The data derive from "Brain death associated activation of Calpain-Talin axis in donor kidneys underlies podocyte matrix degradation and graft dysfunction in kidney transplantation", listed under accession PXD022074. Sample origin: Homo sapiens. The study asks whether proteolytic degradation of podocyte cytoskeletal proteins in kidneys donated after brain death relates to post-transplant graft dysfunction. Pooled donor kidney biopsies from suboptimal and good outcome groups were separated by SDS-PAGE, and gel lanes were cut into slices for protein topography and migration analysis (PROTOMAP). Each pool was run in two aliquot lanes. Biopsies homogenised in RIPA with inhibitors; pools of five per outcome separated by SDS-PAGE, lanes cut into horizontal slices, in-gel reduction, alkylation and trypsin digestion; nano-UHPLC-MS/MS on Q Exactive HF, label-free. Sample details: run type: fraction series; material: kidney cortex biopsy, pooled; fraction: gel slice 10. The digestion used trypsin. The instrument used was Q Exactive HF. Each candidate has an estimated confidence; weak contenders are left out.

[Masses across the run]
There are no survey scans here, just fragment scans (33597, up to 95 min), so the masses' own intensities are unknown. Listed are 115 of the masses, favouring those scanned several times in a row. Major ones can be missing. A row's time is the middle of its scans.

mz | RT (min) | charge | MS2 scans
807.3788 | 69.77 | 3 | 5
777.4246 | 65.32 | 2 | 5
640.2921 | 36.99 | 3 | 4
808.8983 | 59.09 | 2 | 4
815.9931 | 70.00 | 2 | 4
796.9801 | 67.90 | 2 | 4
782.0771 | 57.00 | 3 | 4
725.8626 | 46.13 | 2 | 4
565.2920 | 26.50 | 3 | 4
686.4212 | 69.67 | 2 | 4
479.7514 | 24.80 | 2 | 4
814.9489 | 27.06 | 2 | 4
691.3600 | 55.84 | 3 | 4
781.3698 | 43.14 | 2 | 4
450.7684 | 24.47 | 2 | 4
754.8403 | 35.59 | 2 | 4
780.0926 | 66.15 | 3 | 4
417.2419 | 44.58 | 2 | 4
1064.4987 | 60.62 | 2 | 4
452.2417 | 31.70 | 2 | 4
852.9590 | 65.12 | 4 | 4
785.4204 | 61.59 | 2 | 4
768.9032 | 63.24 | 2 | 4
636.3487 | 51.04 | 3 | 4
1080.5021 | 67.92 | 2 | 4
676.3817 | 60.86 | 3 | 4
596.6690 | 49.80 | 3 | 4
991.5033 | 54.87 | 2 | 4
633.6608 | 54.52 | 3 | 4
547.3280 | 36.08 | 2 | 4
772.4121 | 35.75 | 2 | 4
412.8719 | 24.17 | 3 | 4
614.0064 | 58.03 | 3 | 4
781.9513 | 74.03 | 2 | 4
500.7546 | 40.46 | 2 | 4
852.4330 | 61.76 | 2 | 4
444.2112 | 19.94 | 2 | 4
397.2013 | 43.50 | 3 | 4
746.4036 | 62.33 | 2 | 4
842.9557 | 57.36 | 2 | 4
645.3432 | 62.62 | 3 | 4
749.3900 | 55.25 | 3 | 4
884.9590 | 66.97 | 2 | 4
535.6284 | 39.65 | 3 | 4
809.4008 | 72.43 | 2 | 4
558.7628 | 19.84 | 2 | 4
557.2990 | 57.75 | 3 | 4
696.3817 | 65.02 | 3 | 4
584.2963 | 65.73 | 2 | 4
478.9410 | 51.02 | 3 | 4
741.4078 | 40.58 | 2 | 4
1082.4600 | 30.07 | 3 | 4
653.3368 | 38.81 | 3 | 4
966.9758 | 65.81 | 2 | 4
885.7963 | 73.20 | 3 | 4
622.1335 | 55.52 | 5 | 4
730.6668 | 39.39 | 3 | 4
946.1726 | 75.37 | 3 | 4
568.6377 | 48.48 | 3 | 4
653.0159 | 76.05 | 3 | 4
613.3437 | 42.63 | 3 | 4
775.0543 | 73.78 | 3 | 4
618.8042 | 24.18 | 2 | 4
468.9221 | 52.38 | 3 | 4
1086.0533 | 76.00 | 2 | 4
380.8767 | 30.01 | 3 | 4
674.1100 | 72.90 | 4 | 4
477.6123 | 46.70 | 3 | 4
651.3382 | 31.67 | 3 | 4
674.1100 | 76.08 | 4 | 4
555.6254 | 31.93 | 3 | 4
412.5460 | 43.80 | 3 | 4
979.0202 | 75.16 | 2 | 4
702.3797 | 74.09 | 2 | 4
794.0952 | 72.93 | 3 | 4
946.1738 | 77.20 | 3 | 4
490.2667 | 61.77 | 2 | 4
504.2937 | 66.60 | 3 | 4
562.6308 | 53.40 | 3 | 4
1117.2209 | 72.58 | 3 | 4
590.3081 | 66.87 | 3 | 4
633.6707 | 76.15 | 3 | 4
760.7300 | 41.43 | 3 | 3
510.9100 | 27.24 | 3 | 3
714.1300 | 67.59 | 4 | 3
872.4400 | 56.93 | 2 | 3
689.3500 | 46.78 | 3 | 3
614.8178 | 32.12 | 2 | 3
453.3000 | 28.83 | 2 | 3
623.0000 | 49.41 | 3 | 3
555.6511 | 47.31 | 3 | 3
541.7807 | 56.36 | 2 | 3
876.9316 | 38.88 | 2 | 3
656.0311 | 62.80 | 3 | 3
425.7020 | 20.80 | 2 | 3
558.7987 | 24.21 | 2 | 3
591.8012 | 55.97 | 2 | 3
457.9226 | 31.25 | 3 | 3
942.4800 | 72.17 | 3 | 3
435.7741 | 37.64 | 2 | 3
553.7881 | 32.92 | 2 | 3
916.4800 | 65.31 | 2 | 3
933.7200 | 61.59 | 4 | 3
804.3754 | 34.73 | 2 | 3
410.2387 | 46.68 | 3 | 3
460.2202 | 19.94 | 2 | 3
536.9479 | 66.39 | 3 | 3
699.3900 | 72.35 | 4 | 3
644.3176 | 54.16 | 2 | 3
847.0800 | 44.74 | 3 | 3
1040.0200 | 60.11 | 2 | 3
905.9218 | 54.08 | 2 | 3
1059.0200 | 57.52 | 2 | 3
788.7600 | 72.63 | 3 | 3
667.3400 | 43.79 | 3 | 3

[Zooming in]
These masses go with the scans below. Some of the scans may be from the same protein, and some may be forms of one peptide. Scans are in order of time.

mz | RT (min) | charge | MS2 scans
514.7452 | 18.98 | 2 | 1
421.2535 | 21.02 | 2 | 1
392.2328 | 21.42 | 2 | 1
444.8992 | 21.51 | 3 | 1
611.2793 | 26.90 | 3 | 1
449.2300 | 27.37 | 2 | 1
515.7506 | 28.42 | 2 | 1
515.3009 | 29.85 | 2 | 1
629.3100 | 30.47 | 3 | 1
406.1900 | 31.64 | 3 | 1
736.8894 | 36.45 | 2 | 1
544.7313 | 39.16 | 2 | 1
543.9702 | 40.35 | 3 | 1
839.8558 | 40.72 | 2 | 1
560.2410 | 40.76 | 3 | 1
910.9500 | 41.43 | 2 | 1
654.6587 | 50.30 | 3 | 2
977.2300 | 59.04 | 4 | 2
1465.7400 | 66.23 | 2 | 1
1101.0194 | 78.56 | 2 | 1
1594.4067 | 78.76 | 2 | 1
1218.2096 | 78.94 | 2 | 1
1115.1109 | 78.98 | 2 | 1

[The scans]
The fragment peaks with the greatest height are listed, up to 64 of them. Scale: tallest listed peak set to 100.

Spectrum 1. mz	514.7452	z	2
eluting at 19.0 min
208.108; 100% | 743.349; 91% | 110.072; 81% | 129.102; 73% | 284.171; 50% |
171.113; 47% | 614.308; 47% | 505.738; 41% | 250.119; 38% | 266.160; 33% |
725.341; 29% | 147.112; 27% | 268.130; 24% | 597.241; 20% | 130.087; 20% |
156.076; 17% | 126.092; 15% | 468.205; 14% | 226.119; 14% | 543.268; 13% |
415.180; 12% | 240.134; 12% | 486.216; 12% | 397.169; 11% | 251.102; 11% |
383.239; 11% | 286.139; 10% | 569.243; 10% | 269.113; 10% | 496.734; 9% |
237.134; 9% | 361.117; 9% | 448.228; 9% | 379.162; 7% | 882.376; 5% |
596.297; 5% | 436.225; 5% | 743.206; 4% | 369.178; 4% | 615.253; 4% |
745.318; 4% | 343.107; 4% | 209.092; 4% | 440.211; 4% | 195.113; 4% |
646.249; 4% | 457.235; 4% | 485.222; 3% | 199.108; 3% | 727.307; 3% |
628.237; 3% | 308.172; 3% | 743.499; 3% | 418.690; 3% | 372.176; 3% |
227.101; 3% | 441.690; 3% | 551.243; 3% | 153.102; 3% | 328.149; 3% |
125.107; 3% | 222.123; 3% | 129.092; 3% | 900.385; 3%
Top candidate: [Acetyl]-DKEAC[Carbamidomethyl]VHK (85%)
Peak labels: immonium H (110.072) | y1-H2O (129.102) | y1-NH3 (130.087) | y1 (147.112) | int VH (237.134) | y2-H2O (266.160) | b2-H2O (268.130) | b2-NH3 (269.113) | y2 (284.171) | b2 (286.139) | int EAC[Carbamidomethyl]-H2O (343.107) | int EAC[Carbamidomethyl] (361.117) | y6 2+ (372.176) | y3 (383.239) | b3-H2O (397.169) | b3 (415.180) | y7 2+ (436.225) | b7 2+ (441.690) | b4-H2O (468.205) | b4 (486.216) | precursor-H2O 2+ (505.738) | y4 (543.268) | y5 (614.308) | b5-H2O (628.237) | b5 (646.249) | y6-H2O (725.341) | b6-H2O (727.307) | y6 (743.349) | b6 (745.318) | b7 (882.376)

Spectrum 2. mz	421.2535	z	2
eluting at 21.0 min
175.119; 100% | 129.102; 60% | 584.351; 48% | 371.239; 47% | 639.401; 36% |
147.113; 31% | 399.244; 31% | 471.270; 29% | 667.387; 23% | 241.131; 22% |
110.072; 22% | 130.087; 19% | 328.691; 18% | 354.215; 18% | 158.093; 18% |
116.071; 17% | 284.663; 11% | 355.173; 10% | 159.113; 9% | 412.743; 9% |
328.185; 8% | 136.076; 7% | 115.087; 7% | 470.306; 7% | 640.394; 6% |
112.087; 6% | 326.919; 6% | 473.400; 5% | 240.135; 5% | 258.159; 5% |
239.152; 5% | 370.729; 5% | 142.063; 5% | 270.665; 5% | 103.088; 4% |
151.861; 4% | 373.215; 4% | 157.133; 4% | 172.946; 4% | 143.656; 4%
Top candidate: TRNVPVR (99%)
Peak labels: immonium R-NH3 (112.087) | y1-NH3 (158.093) | y1 (175.119) | b2-NH3 (241.131) | b2 (258.159) | b5 2+ (284.663) | y3-NH3 (354.215) | b3-NH3 (355.173) | y6 2+ (370.729) | y3 (371.239) | precursor-NH3 2+ (412.743) | y4 (470.306) | b4 (471.270) | y5 (584.351) | b6 (667.387)

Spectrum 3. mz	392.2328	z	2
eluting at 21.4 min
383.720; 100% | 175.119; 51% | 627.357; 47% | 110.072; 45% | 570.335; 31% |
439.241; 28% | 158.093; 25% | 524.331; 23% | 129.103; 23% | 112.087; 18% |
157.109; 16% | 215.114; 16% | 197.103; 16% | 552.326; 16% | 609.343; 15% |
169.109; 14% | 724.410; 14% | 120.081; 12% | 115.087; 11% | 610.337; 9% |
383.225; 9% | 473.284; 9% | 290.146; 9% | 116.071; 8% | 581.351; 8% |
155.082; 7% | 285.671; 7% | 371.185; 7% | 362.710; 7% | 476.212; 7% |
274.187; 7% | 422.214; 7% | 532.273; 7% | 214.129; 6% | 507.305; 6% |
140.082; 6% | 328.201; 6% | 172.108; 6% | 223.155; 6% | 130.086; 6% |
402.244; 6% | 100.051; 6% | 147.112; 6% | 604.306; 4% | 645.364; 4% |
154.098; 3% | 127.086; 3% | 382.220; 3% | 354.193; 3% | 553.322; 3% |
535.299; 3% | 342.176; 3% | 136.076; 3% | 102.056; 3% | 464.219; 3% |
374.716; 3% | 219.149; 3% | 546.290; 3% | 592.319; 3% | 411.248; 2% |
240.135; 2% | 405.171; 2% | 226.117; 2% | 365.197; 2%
Top candidate: RGPAGIGR (99%)
Peak labels: immonium R-NH3 (112.087) | int GP-CO (127.086) | int GP (155.082) | y1-H2O (157.109) | y1-NH3 (158.093) | y1 (175.119) | b2-NH3 (197.103) | b2 (214.129) | y2-NH3 (215.114) | int GPA (226.117) | y6 2+ (285.671) | y3-NH3 (328.201) | b4-NH3 (365.197) | b4 (382.220) | precursor-H2O 2+ (383.225) | precursor-NH3 2+ (383.720) | y4 (402.244) | a5 (411.248) | b5-NH3 (422.214) | b5 (439.241) | y5 (473.284) | a6 (524.331) | b6-NH3 (535.299) | b6 (552.326) | y6 (570.335) | a7 (581.351) | b7-NH3 (592.319) | b7 (609.343) | y7-NH3 (610.337) | y7 (627.357)

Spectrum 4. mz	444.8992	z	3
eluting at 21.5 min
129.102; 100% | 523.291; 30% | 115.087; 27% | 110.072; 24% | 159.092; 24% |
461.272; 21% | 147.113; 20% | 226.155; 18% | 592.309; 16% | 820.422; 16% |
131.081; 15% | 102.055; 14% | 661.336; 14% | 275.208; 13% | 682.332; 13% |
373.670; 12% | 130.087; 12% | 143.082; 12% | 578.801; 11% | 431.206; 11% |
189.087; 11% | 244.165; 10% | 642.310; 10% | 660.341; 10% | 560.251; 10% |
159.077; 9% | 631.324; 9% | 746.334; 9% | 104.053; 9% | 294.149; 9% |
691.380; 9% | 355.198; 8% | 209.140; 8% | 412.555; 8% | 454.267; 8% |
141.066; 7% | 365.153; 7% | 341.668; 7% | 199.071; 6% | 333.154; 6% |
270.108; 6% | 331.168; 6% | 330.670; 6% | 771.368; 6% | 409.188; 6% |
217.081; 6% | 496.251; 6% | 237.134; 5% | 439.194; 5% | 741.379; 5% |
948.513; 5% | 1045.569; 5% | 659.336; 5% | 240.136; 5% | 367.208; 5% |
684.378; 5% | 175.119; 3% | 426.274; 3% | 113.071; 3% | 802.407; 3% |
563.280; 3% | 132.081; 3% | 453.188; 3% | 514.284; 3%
Top candidate: ASEPKEVMGEKK (99%)
Peak labels: immonium E (102.055) | immonium M (104.053) | y1-H2O (129.102) | y1-NH3 (130.087) | a2 (131.081) | b2-H2O (141.066) | y1 (147.113) | b2 (159.077) | b3-H2O (270.108) | y2 (275.208) | int EPK (355.198) | int PKEV (454.267) | y4 (461.272) | y9-H2O 2+ (514.284) | y9 2+ (523.291) | y10-H2O 2+ (578.801) | y5 (592.309) | y11 2+ (631.324) | b6 (642.310) | y6 (691.380) | b7 (741.379) | y7-H2O (802.407) | y7 (820.422) | y8 (948.513) | y9 (1045.569)

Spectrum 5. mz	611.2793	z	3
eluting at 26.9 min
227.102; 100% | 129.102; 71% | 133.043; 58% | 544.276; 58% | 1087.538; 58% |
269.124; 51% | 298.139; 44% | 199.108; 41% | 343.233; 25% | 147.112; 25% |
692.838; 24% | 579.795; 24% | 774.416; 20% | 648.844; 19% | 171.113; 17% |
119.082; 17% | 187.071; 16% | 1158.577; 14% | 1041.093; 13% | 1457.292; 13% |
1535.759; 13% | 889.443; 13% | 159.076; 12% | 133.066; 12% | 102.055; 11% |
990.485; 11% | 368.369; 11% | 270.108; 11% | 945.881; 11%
Top candidate: EGTC[Carbamidomethyl]PEAPTDE[Methyl]C[Carbamidomethyl]KPVK (70%); else EGTC[Carbamidomethyl]PEAPTDEC[Carbamidomethyl]K[Methyl]PVK (20%)
These differ only in where the modification sits.
Peak labels (first sequence): a1 (102.055) | y1-H2O (129.102) | immonium C(cam) (133.043) | y1 (147.112) | a2 (159.076) | b2 (187.071) | b3-H2O (270.108) | int PEA (298.139) | y3 (343.233) | y9 2+ (544.276) | y10 2+ (579.795) | y12 2+ (692.838) | y6 (774.416) | y7 (889.443) | y8 (990.485) | y9 (1087.538) | y10 (1158.577)

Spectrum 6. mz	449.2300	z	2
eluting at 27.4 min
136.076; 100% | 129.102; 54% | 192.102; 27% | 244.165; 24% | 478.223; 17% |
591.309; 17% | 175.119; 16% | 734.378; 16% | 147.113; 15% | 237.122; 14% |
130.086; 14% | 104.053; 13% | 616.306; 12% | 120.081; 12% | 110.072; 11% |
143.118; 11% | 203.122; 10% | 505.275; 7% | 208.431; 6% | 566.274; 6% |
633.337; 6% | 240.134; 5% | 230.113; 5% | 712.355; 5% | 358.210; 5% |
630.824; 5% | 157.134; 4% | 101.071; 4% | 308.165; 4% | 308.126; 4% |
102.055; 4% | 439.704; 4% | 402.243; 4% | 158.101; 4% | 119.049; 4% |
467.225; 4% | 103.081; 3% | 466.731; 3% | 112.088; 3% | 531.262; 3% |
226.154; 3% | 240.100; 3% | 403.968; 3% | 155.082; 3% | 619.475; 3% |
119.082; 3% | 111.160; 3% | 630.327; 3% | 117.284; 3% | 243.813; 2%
Top candidate: YTQFNPK (90%)
Peak labels: immonium Q (101.071) | immonium F (120.081) | y1-H2O (129.102) | y1-NH3 (130.086) | immonium Y (136.076) | y1 (147.113) | y2-H2O (226.154) | int TQ (230.113) | a2 (237.122) | y2 (244.165) | y3 (358.210) | y4 (505.275) | y5-NH3 (616.306) | y5 (633.337) | y6 (734.378)

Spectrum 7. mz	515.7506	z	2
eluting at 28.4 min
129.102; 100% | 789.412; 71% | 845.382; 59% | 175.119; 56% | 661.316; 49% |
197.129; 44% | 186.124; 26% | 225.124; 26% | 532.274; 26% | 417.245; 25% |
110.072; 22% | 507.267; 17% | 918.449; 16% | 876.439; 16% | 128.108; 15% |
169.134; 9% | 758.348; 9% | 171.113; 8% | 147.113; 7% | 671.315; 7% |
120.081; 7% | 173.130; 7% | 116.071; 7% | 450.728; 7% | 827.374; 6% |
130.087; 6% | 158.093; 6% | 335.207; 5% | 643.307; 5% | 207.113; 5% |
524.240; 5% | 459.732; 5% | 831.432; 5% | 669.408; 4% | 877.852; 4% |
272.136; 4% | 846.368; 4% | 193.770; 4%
Top candidate: GKSSFFSDR (99%)
Peak labels: immonium F (120.081) | y1-NH3 (158.093) | y1 (175.119) | b2 (186.124) | y2-H2O (272.136) | y5 (671.315) | y6 (758.348) | y7-H2O (827.374) | y7 (845.382)

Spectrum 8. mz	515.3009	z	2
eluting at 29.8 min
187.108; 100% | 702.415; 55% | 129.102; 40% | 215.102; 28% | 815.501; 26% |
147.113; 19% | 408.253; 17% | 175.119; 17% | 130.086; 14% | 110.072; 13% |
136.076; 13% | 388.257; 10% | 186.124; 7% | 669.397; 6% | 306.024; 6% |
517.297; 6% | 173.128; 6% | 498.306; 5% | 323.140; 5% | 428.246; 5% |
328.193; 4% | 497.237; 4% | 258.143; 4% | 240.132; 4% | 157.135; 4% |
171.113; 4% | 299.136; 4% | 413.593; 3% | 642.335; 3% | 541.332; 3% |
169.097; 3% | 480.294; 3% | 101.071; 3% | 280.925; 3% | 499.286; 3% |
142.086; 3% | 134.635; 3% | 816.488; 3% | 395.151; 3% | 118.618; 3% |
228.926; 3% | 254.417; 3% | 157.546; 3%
Top candidate: DVIGKELQK (98%)
Peak labels: immonium Q (101.071) | y1-H2O (129.102) | y1-NH3 (130.086) | y1 (147.113) | int IG (171.113) | int GK (186.124) | a2 (187.108) | b2 (215.102) | y2-NH3 (258.143) | b3 (328.193) | y3 (388.257) | y7 2+ (408.253) | y4-H2O (499.286) | y4 (517.297) | b6 (642.335) | y6 (702.415) | y7 (815.501)

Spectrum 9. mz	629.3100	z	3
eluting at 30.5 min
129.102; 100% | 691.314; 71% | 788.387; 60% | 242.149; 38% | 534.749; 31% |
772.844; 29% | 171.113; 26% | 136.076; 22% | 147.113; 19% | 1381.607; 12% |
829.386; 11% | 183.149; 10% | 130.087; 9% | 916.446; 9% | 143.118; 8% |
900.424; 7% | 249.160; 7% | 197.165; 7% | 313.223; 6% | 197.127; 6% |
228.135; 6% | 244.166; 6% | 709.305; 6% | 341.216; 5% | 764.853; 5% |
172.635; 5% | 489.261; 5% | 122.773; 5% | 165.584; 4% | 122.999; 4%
Top candidate: KVIYPTDSRGEFC[Carbamidomethyl]GQK selected as M+1 (90%)
Peak labels: y1-H2O (129.102) | y1-NH3 (130.087) | immonium Y (136.076) | y1 (147.113) | y9 2+ (534.749) | y12 2+ (691.314) | y13 2+ (772.844) | y14 2+ (829.386) | y12 (1381.607)

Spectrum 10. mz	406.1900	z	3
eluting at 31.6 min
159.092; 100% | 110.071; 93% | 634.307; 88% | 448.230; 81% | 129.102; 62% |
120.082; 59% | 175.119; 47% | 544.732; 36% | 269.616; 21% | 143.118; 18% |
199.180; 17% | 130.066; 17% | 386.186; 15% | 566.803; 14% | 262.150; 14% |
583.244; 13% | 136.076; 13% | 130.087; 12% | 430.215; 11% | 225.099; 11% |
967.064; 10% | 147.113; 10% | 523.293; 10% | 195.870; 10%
Top candidate: KDDSHWWSR (99%)
Peak labels: immonium H (110.071) | immonium W (159.092) | y1 (175.119) | int SH (225.099) | y2 (262.150) | y5 2+ (386.186) | y3-H2O (430.215) | y3 (448.230) | y8 2+ (544.732) | b5 (583.244) | y4 (634.307)

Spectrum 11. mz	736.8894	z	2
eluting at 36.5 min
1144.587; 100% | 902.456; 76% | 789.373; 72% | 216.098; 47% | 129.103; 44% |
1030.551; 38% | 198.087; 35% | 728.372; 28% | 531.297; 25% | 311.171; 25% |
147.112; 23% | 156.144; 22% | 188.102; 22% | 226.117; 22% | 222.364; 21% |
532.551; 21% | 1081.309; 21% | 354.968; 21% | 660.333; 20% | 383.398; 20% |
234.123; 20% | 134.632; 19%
Top candidate: NTINKLEELNER (99%)
Peak labels: a2 (188.102) | b2-H2O (198.087) | b2 (216.098) | b3-H2O (311.171) | y5 (660.333) | precursor-NH3 2+ (728.372) | y6 (789.373) | y7 (902.456) | y8 (1030.551) | y9 (1144.587)

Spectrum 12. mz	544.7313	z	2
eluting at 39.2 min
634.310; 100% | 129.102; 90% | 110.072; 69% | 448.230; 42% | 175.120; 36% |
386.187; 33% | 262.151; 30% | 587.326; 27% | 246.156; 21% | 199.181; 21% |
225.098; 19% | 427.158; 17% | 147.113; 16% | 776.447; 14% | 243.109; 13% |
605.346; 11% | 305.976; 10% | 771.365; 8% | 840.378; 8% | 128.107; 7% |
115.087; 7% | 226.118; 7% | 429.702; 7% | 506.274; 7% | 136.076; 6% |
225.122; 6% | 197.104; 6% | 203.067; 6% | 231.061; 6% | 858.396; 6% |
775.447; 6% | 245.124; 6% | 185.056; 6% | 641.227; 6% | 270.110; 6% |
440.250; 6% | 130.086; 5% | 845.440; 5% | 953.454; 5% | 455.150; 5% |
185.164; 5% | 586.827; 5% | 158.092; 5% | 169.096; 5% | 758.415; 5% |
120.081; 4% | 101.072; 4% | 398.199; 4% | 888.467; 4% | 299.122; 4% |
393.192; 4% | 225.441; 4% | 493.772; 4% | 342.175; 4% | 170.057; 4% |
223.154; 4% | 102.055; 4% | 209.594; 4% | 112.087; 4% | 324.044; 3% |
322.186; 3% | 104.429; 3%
Against scan 10, this peptide measures about 128.10 Da lighter. Recurring here: scan 10's y1, y2, y3, y4 and y5 2+. Shifted by that mass: scan 10's b5 to 455.150 (b4 here).
Top candidate: DDSHWWSR (99%)
Peak labels: immonium H (110.072) | immonium R-NH3 (112.087) | y1-NH3 (158.092) | y1 (175.120) | int SH-CO (197.104) | a2 (203.067) | int SH (225.098) | b2 (231.061) | y2-NH3 (245.124) | y2 (262.151) | y5 2+ (386.187) | a4 (427.158) | y6 2+ (429.702) | y3 (448.230) | b4 (455.150) | y4 (634.310) | b5 (641.227) | y5 (771.365) | y6-H2O (840.378) | y6 (858.396)

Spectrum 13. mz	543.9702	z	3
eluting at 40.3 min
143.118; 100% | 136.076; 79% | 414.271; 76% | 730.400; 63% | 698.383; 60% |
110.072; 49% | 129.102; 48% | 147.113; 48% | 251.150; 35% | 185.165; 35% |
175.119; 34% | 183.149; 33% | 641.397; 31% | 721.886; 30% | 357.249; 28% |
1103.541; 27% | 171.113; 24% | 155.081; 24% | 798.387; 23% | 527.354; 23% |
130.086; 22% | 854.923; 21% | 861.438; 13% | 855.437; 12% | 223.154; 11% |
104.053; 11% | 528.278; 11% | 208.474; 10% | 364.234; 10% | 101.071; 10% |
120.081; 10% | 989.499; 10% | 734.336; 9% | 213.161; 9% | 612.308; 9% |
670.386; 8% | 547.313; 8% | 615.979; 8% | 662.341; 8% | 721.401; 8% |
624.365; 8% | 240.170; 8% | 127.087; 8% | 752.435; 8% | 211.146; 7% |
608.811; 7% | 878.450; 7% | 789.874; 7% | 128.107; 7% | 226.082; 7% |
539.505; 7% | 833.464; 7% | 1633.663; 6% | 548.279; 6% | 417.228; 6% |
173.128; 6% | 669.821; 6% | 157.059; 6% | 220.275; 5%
Top candidate: AVIREEYQNLGPIK (99%)
Peak labels: immonium Q (101.071) | int GP-CO (127.087) | y1-H2O (129.102) | y1-NH3 (130.086) | immonium Y (136.076) | a2 (143.118) | y1 (147.113) | int GP (155.081) | b2 (171.113) | int VI-CO (185.165) | int VI (213.161) | y3 (357.249) | y4 (414.271) | y5 (527.354) | int IREE (528.278) | b10 2+ (608.811) | y6-NH3 (624.365) | y6 (641.397) | a6 (670.386) | b6 (698.383) | y12-H2O 2+ (721.401) | y12-NH3 2+ (721.886) | y12 2+ (730.400) | y7-NH3 (752.435) | b7 (861.438) | b8 (989.499) | b9 (1103.541)

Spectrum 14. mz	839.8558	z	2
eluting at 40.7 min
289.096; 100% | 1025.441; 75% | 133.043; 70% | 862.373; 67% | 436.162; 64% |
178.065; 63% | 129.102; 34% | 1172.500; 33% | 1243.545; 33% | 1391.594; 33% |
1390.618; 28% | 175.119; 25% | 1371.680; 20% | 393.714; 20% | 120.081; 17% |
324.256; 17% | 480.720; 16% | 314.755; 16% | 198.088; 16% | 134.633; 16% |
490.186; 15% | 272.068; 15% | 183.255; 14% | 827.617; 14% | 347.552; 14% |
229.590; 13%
Top candidate: C[Carbamidomethyl]QFAFYGGESGYHR (90%)
Peak labels: immonium F (120.081) | a1 (133.043) | y1 (175.119) | b2-NH3 (272.068) | b2 (289.096) | b3 (436.162) | y8 (862.373) | y9 (1025.441) | y10 (1172.500) | y11 (1243.545) | y12 (1390.618)

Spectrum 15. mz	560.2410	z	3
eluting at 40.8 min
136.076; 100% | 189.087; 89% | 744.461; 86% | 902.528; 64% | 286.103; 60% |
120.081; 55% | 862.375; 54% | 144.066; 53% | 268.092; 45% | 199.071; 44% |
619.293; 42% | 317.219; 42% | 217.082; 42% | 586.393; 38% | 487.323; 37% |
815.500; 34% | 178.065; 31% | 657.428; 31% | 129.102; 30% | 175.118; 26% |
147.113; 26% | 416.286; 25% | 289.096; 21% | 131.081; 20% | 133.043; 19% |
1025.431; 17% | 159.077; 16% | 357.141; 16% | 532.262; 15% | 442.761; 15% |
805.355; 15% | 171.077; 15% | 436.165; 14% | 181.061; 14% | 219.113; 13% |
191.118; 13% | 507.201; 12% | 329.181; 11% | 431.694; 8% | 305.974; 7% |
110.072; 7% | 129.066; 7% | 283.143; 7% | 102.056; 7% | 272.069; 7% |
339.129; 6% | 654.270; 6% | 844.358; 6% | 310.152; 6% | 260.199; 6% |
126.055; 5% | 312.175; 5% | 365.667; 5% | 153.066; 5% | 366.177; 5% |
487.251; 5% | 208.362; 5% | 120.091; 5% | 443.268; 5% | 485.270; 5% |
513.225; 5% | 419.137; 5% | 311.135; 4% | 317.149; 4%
The same neutral mass as scan 14, in a different charge state and at about the same time. Recurring here: scan 14's b2, b3, y1, y8 and y9.
Top candidate: C[Carbamidomethyl]QFAFYGGESGYHR (99%)
Peak labels: immonium E (102.056) | immonium H (110.072) | immonium F (120.081) | a1 (133.043) | immonium Y (136.076) | y1 (175.118) | b2-NH3 (272.069) | b2 (289.096) | y5 2+ (310.152) | y2 (312.175) | y6-H2O 2+ (365.667) | b3-NH3 (419.137) | y8 2+ (431.694) | b3 (436.165) | b4 (507.201) | y9 2+ (513.225) | y4 (532.262) | y5 (619.293) | b5 (654.270) | y7 (805.355) | y8-H2O (844.358) | y8 (862.375) | y9 (1025.431)

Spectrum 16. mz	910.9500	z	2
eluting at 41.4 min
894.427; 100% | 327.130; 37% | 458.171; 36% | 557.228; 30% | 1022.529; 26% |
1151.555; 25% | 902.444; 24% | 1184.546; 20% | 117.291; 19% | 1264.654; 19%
Top candidate: [Delta:H(2)C(2)]-QGDMVLEKPYSEATAR (40%)
Peak labels: b3 (327.130) | b4 (458.171) | b5 (557.228) | y8 (894.427) | precursor-NH3 2+ (902.444) | y9 (1022.529) | y10 (1151.555) | y11 (1264.654)

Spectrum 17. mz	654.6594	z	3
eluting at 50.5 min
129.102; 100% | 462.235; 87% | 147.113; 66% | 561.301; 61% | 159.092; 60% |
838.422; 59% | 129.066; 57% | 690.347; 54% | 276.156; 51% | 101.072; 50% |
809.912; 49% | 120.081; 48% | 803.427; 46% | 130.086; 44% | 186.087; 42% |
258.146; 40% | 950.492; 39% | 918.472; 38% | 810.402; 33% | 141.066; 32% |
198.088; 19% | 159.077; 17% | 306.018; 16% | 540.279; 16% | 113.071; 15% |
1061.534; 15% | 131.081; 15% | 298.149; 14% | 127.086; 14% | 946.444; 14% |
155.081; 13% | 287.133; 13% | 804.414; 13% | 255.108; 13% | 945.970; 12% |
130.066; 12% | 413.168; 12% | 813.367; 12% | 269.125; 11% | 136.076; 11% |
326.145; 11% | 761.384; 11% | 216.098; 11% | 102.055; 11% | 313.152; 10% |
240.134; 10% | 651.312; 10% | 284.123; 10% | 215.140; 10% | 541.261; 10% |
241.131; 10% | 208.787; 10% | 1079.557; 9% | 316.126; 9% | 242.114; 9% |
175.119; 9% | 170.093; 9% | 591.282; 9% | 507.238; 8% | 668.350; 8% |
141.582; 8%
Top candidate: AGGTGPGEEKQFLEVWEK (99%)
Peak labels: a2 (101.072) | immonium E (102.055) | immonium F (120.081) | int GP-CO (127.086) | b2 (129.066) | y1-H2O (129.102) | y2-NH3 2+ (130.066) | y1-NH3 (130.086) | int GT-CO (131.081) | int GT-H2O (141.066) | y1 (147.113) | int GP (155.081) | int GT (159.077) | immonium W (159.092) | b3 (186.087) | int GGT-H2O (198.088) | int GGT (216.098) | y2-H2O (258.146) | b4-H2O (269.125) | y2 (276.156) | int PGE (284.123) | b4 (287.133) | int GTGP (313.152) | b5-H2O (326.145) | int PGEE (413.168) | y3 (462.235) | int PGEEK (541.261) | y4 (561.301) | y10 2+ (668.350) | y5 (690.347) | y12 2+ (761.384) | y6 (803.427) | y13 2+ (809.912) | y14 2+ (838.422) | y17 2+ (945.970) | y7 (950.492) | y8-NH3 (1061.534)

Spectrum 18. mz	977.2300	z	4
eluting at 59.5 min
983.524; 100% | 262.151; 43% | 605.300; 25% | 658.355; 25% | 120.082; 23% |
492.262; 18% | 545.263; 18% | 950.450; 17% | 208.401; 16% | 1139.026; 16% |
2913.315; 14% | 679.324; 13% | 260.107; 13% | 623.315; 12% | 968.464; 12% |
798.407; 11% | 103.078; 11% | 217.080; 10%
Top candidate: N[Deamidated]GLHTVPTEMQFLASTEAKDHPGETEVPLDLPADSR selected as M+2 (60%)
Peak labels: immonium F (120.082) | int MQ (260.107) | y2 (262.151) | y9 2+ (492.262) | y5 (545.263) | b6-H2O (605.300) | b6 (623.315) | y6 (658.355) | y15 2+ (798.407) | b9 (950.450) | y9 (983.524)

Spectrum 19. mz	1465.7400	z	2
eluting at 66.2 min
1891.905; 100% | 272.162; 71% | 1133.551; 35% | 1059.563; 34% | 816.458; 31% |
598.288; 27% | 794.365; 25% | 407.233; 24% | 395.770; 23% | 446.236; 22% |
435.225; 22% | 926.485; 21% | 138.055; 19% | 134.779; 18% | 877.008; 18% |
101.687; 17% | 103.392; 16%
Top candidate: SALYYVDLIGGKC[Carbamidomethyl]ELLSDDSLAVSSPR selected as M+2 (60%)
Peak labels: b3 (272.162) | a4 (407.233) | b4 (435.225) | y4 (446.236) | b5 (598.288) | y8 (816.458) | y11 (1133.551)

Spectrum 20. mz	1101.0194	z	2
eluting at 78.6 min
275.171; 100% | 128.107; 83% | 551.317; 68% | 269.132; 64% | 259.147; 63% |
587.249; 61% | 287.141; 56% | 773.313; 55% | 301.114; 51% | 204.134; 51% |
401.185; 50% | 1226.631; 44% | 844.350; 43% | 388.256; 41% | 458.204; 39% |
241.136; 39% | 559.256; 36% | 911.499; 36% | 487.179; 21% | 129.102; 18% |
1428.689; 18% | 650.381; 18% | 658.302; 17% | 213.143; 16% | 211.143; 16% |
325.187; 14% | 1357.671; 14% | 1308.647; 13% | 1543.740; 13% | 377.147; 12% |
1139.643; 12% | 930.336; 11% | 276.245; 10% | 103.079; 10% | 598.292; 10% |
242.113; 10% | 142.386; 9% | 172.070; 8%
Top candidate: [Delta:H(2)C(2)]-IM[Oxidation]NGEADAMSLDGGFVYIAGK (90%)
Peak labels: y1-H2O (129.102) | int NG (172.070) | y2 (204.134) | a2 (259.147) | b2-H2O (269.132) | y3 (275.171) | b2 (287.141) | int NGE (301.114) | int DGGF (377.147) | y4 (388.256) | b3 (401.185) | b4 (458.204) | y5 (551.317) | a5 (559.256) | b5 (587.249) | y6 (650.381) | b7 (773.313) | b8 (844.350) | y9 (911.499) | y12 (1226.631) | y13 (1357.671) | y15 (1543.740)

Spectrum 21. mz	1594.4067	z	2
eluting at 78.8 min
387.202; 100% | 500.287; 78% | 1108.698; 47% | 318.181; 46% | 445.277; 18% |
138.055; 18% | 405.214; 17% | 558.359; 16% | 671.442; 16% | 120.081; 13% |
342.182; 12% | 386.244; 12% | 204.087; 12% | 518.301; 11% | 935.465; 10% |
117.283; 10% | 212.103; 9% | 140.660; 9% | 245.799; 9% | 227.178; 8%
Top candidate: GFLISIPYSASIGGTATLTGTAPNLILLGQLK (60%)
Peak labels: immonium F (120.081) | int PN (212.103) | b3 (318.181) | y4 (445.277) | b5-H2O (500.287) | b5 (518.301) | y5 (558.359) | y6 (671.442) | y10 (1108.698)

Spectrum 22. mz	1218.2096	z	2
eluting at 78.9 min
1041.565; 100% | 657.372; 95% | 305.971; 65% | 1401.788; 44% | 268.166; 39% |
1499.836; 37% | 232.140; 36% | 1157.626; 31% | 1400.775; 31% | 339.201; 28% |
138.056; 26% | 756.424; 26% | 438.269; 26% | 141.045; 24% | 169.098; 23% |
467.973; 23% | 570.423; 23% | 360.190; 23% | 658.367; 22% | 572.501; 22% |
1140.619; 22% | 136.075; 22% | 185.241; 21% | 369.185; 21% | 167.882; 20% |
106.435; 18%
Top candidate: AVPAVLGSAGLVFLVGEVVPAAVSGR (90%)
Peak labels: int PA (169.098) | y2 (232.140) | b3 (268.166) | b4 (339.201) | b5 (438.269) | y7 (657.372) | y8 (756.424) | y11 (1041.565) | y12 (1140.619) | y14 (1400.775) | y14 isotope (1401.788) | y15 (1499.836)

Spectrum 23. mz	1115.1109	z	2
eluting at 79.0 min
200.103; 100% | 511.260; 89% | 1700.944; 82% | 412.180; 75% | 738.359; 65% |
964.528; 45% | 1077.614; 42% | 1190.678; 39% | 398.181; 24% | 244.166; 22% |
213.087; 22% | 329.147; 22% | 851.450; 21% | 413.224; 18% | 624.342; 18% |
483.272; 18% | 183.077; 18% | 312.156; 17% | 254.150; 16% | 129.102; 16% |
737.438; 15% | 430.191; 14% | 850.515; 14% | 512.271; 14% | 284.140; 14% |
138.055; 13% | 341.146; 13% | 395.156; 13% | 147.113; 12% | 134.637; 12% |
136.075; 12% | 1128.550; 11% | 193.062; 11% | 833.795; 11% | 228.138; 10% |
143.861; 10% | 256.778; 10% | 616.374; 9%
Top candidate: AQETVPWNIILLLGGGFAMAK (99%)
Peak labels: y1-H2O (129.102) | y1 (147.113) | b2-NH3 (183.077) | b2 (200.103) | int PW (284.140) | b3 (329.147) | int PWN (398.181) | b4-H2O (412.180) | b4 (430.191) | b5-H2O (511.260) | int PWNIIL (737.438) | y8 (738.359) | y9 (851.450) | y10 (964.528) | y11 (1077.614) | y12 (1190.678) | y16 (1700.944)

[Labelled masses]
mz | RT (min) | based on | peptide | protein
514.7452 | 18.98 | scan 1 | [Acetyl]-DKEAC[Carbamidomethyl]VHK | TF
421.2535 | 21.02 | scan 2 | TRNVPVR | APEH (or a close relative)
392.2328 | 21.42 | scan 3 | RGPAGIGR | AFG3L2
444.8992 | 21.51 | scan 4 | ASEPKEVMGEKK | AFG3L2
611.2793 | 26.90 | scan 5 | EGTC[Carbamidomethyl]PEAPTDE[Methyl]C[Carbamidomethyl]KPVK (site uncertain) | TF
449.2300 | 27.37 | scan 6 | YTQFNPK | GNE
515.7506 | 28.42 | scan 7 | GKSSFFSDR | DDX3X
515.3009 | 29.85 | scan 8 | DVIGKELQK | XPNPEP1
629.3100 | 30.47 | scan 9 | KVIYPTDSRGEFC[Carbamidomethyl]GQK selected as M+1 | SLC44A2
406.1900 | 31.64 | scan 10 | KDDSHWWSR | AFG3L2
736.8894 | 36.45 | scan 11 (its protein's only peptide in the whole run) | NTINKLEELNER | TJAP1 (rests on one peptide)
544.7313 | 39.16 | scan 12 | DDSHWWSR | AFG3L2
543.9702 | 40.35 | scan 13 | AVIREEYQNLGPIK | SLC13A3
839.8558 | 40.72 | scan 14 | C[Carbamidomethyl]QFAFYGGESGYHR | SLC44A2
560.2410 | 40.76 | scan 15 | C[Carbamidomethyl]QFAFYGGESGYHR | SLC44A2
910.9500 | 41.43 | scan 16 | [Delta:H(2)C(2)]-QGDMVLEKPYSEATAR (only a guess) | AFG3L2, if the peptide is right
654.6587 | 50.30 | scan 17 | AGGTGPGEEKQFLEVWEK | APEH
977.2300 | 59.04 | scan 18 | N[Deamidated]GLHTVPTEMQFLASTEAKDHPGETEVPLDLPADSR selected as M+2 (uncertain) | SLC13A3, if the peptide is right
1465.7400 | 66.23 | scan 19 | SALYYVDLIGGKC[Carbamidomethyl]ELLSDDSLAVSSPR selected as M+2 (uncertain) | APEH, if the peptide is right
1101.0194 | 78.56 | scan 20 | [Delta:H(2)C(2)]-IM[Oxidation]NGEADAMSLDGGFVYIAGK | TF
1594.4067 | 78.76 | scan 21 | GFLISIPYSASIGGTATLTGTAPNLILLGQLK (uncertain) | SLC13A3, if the peptide is right
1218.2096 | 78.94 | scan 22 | AVPAVLGSAGLVFLVGEVVPAAVSGR | CNNM3
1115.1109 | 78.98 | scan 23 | AQETVPWNIILLLGGGFAMAK | SLC13A3

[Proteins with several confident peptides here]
- Scans 1, 5 and 20: 3 peptides of Serotransferrin (TF, P02787). These scans cover residues 347-362, 400-420 and 611-618 of its 698 residues.
- Scans 2 and 17: 2 peptides of Acylamino-acid-releasing enzyme (APEH, P13798). These scans cover residues 109-126 and 692-698 of its 732 residues. 1 of the peptides could also come from a close relative. Scan 19 may belong here too.
- Scans 3, 4, 10 and 12: 4 peptides of Mitochondrial inner membrane m-AAA protease component AFG3L2 (AFG3L2, Q9Y4W6). These scans cover residues 86-97, 122-130 and 273-280 of its 797 residues. Scan 16 may belong here too.
- Scans 9, 14 and 15: 2 peptides of Choline transporter-like protein 2 (SLC44A2, Q8IWA5). These scans cover residues 62-77 and 427-440 of its 706 residues.
- Scans 13 and 23: 2 peptides of Na(+)/dicarboxylate cotransporter 3 (SLC13A3, Q8WWT9). These scans cover residues 326-339 and 421-441 of its 602 residues. Scans 18 and 21 may belong here too.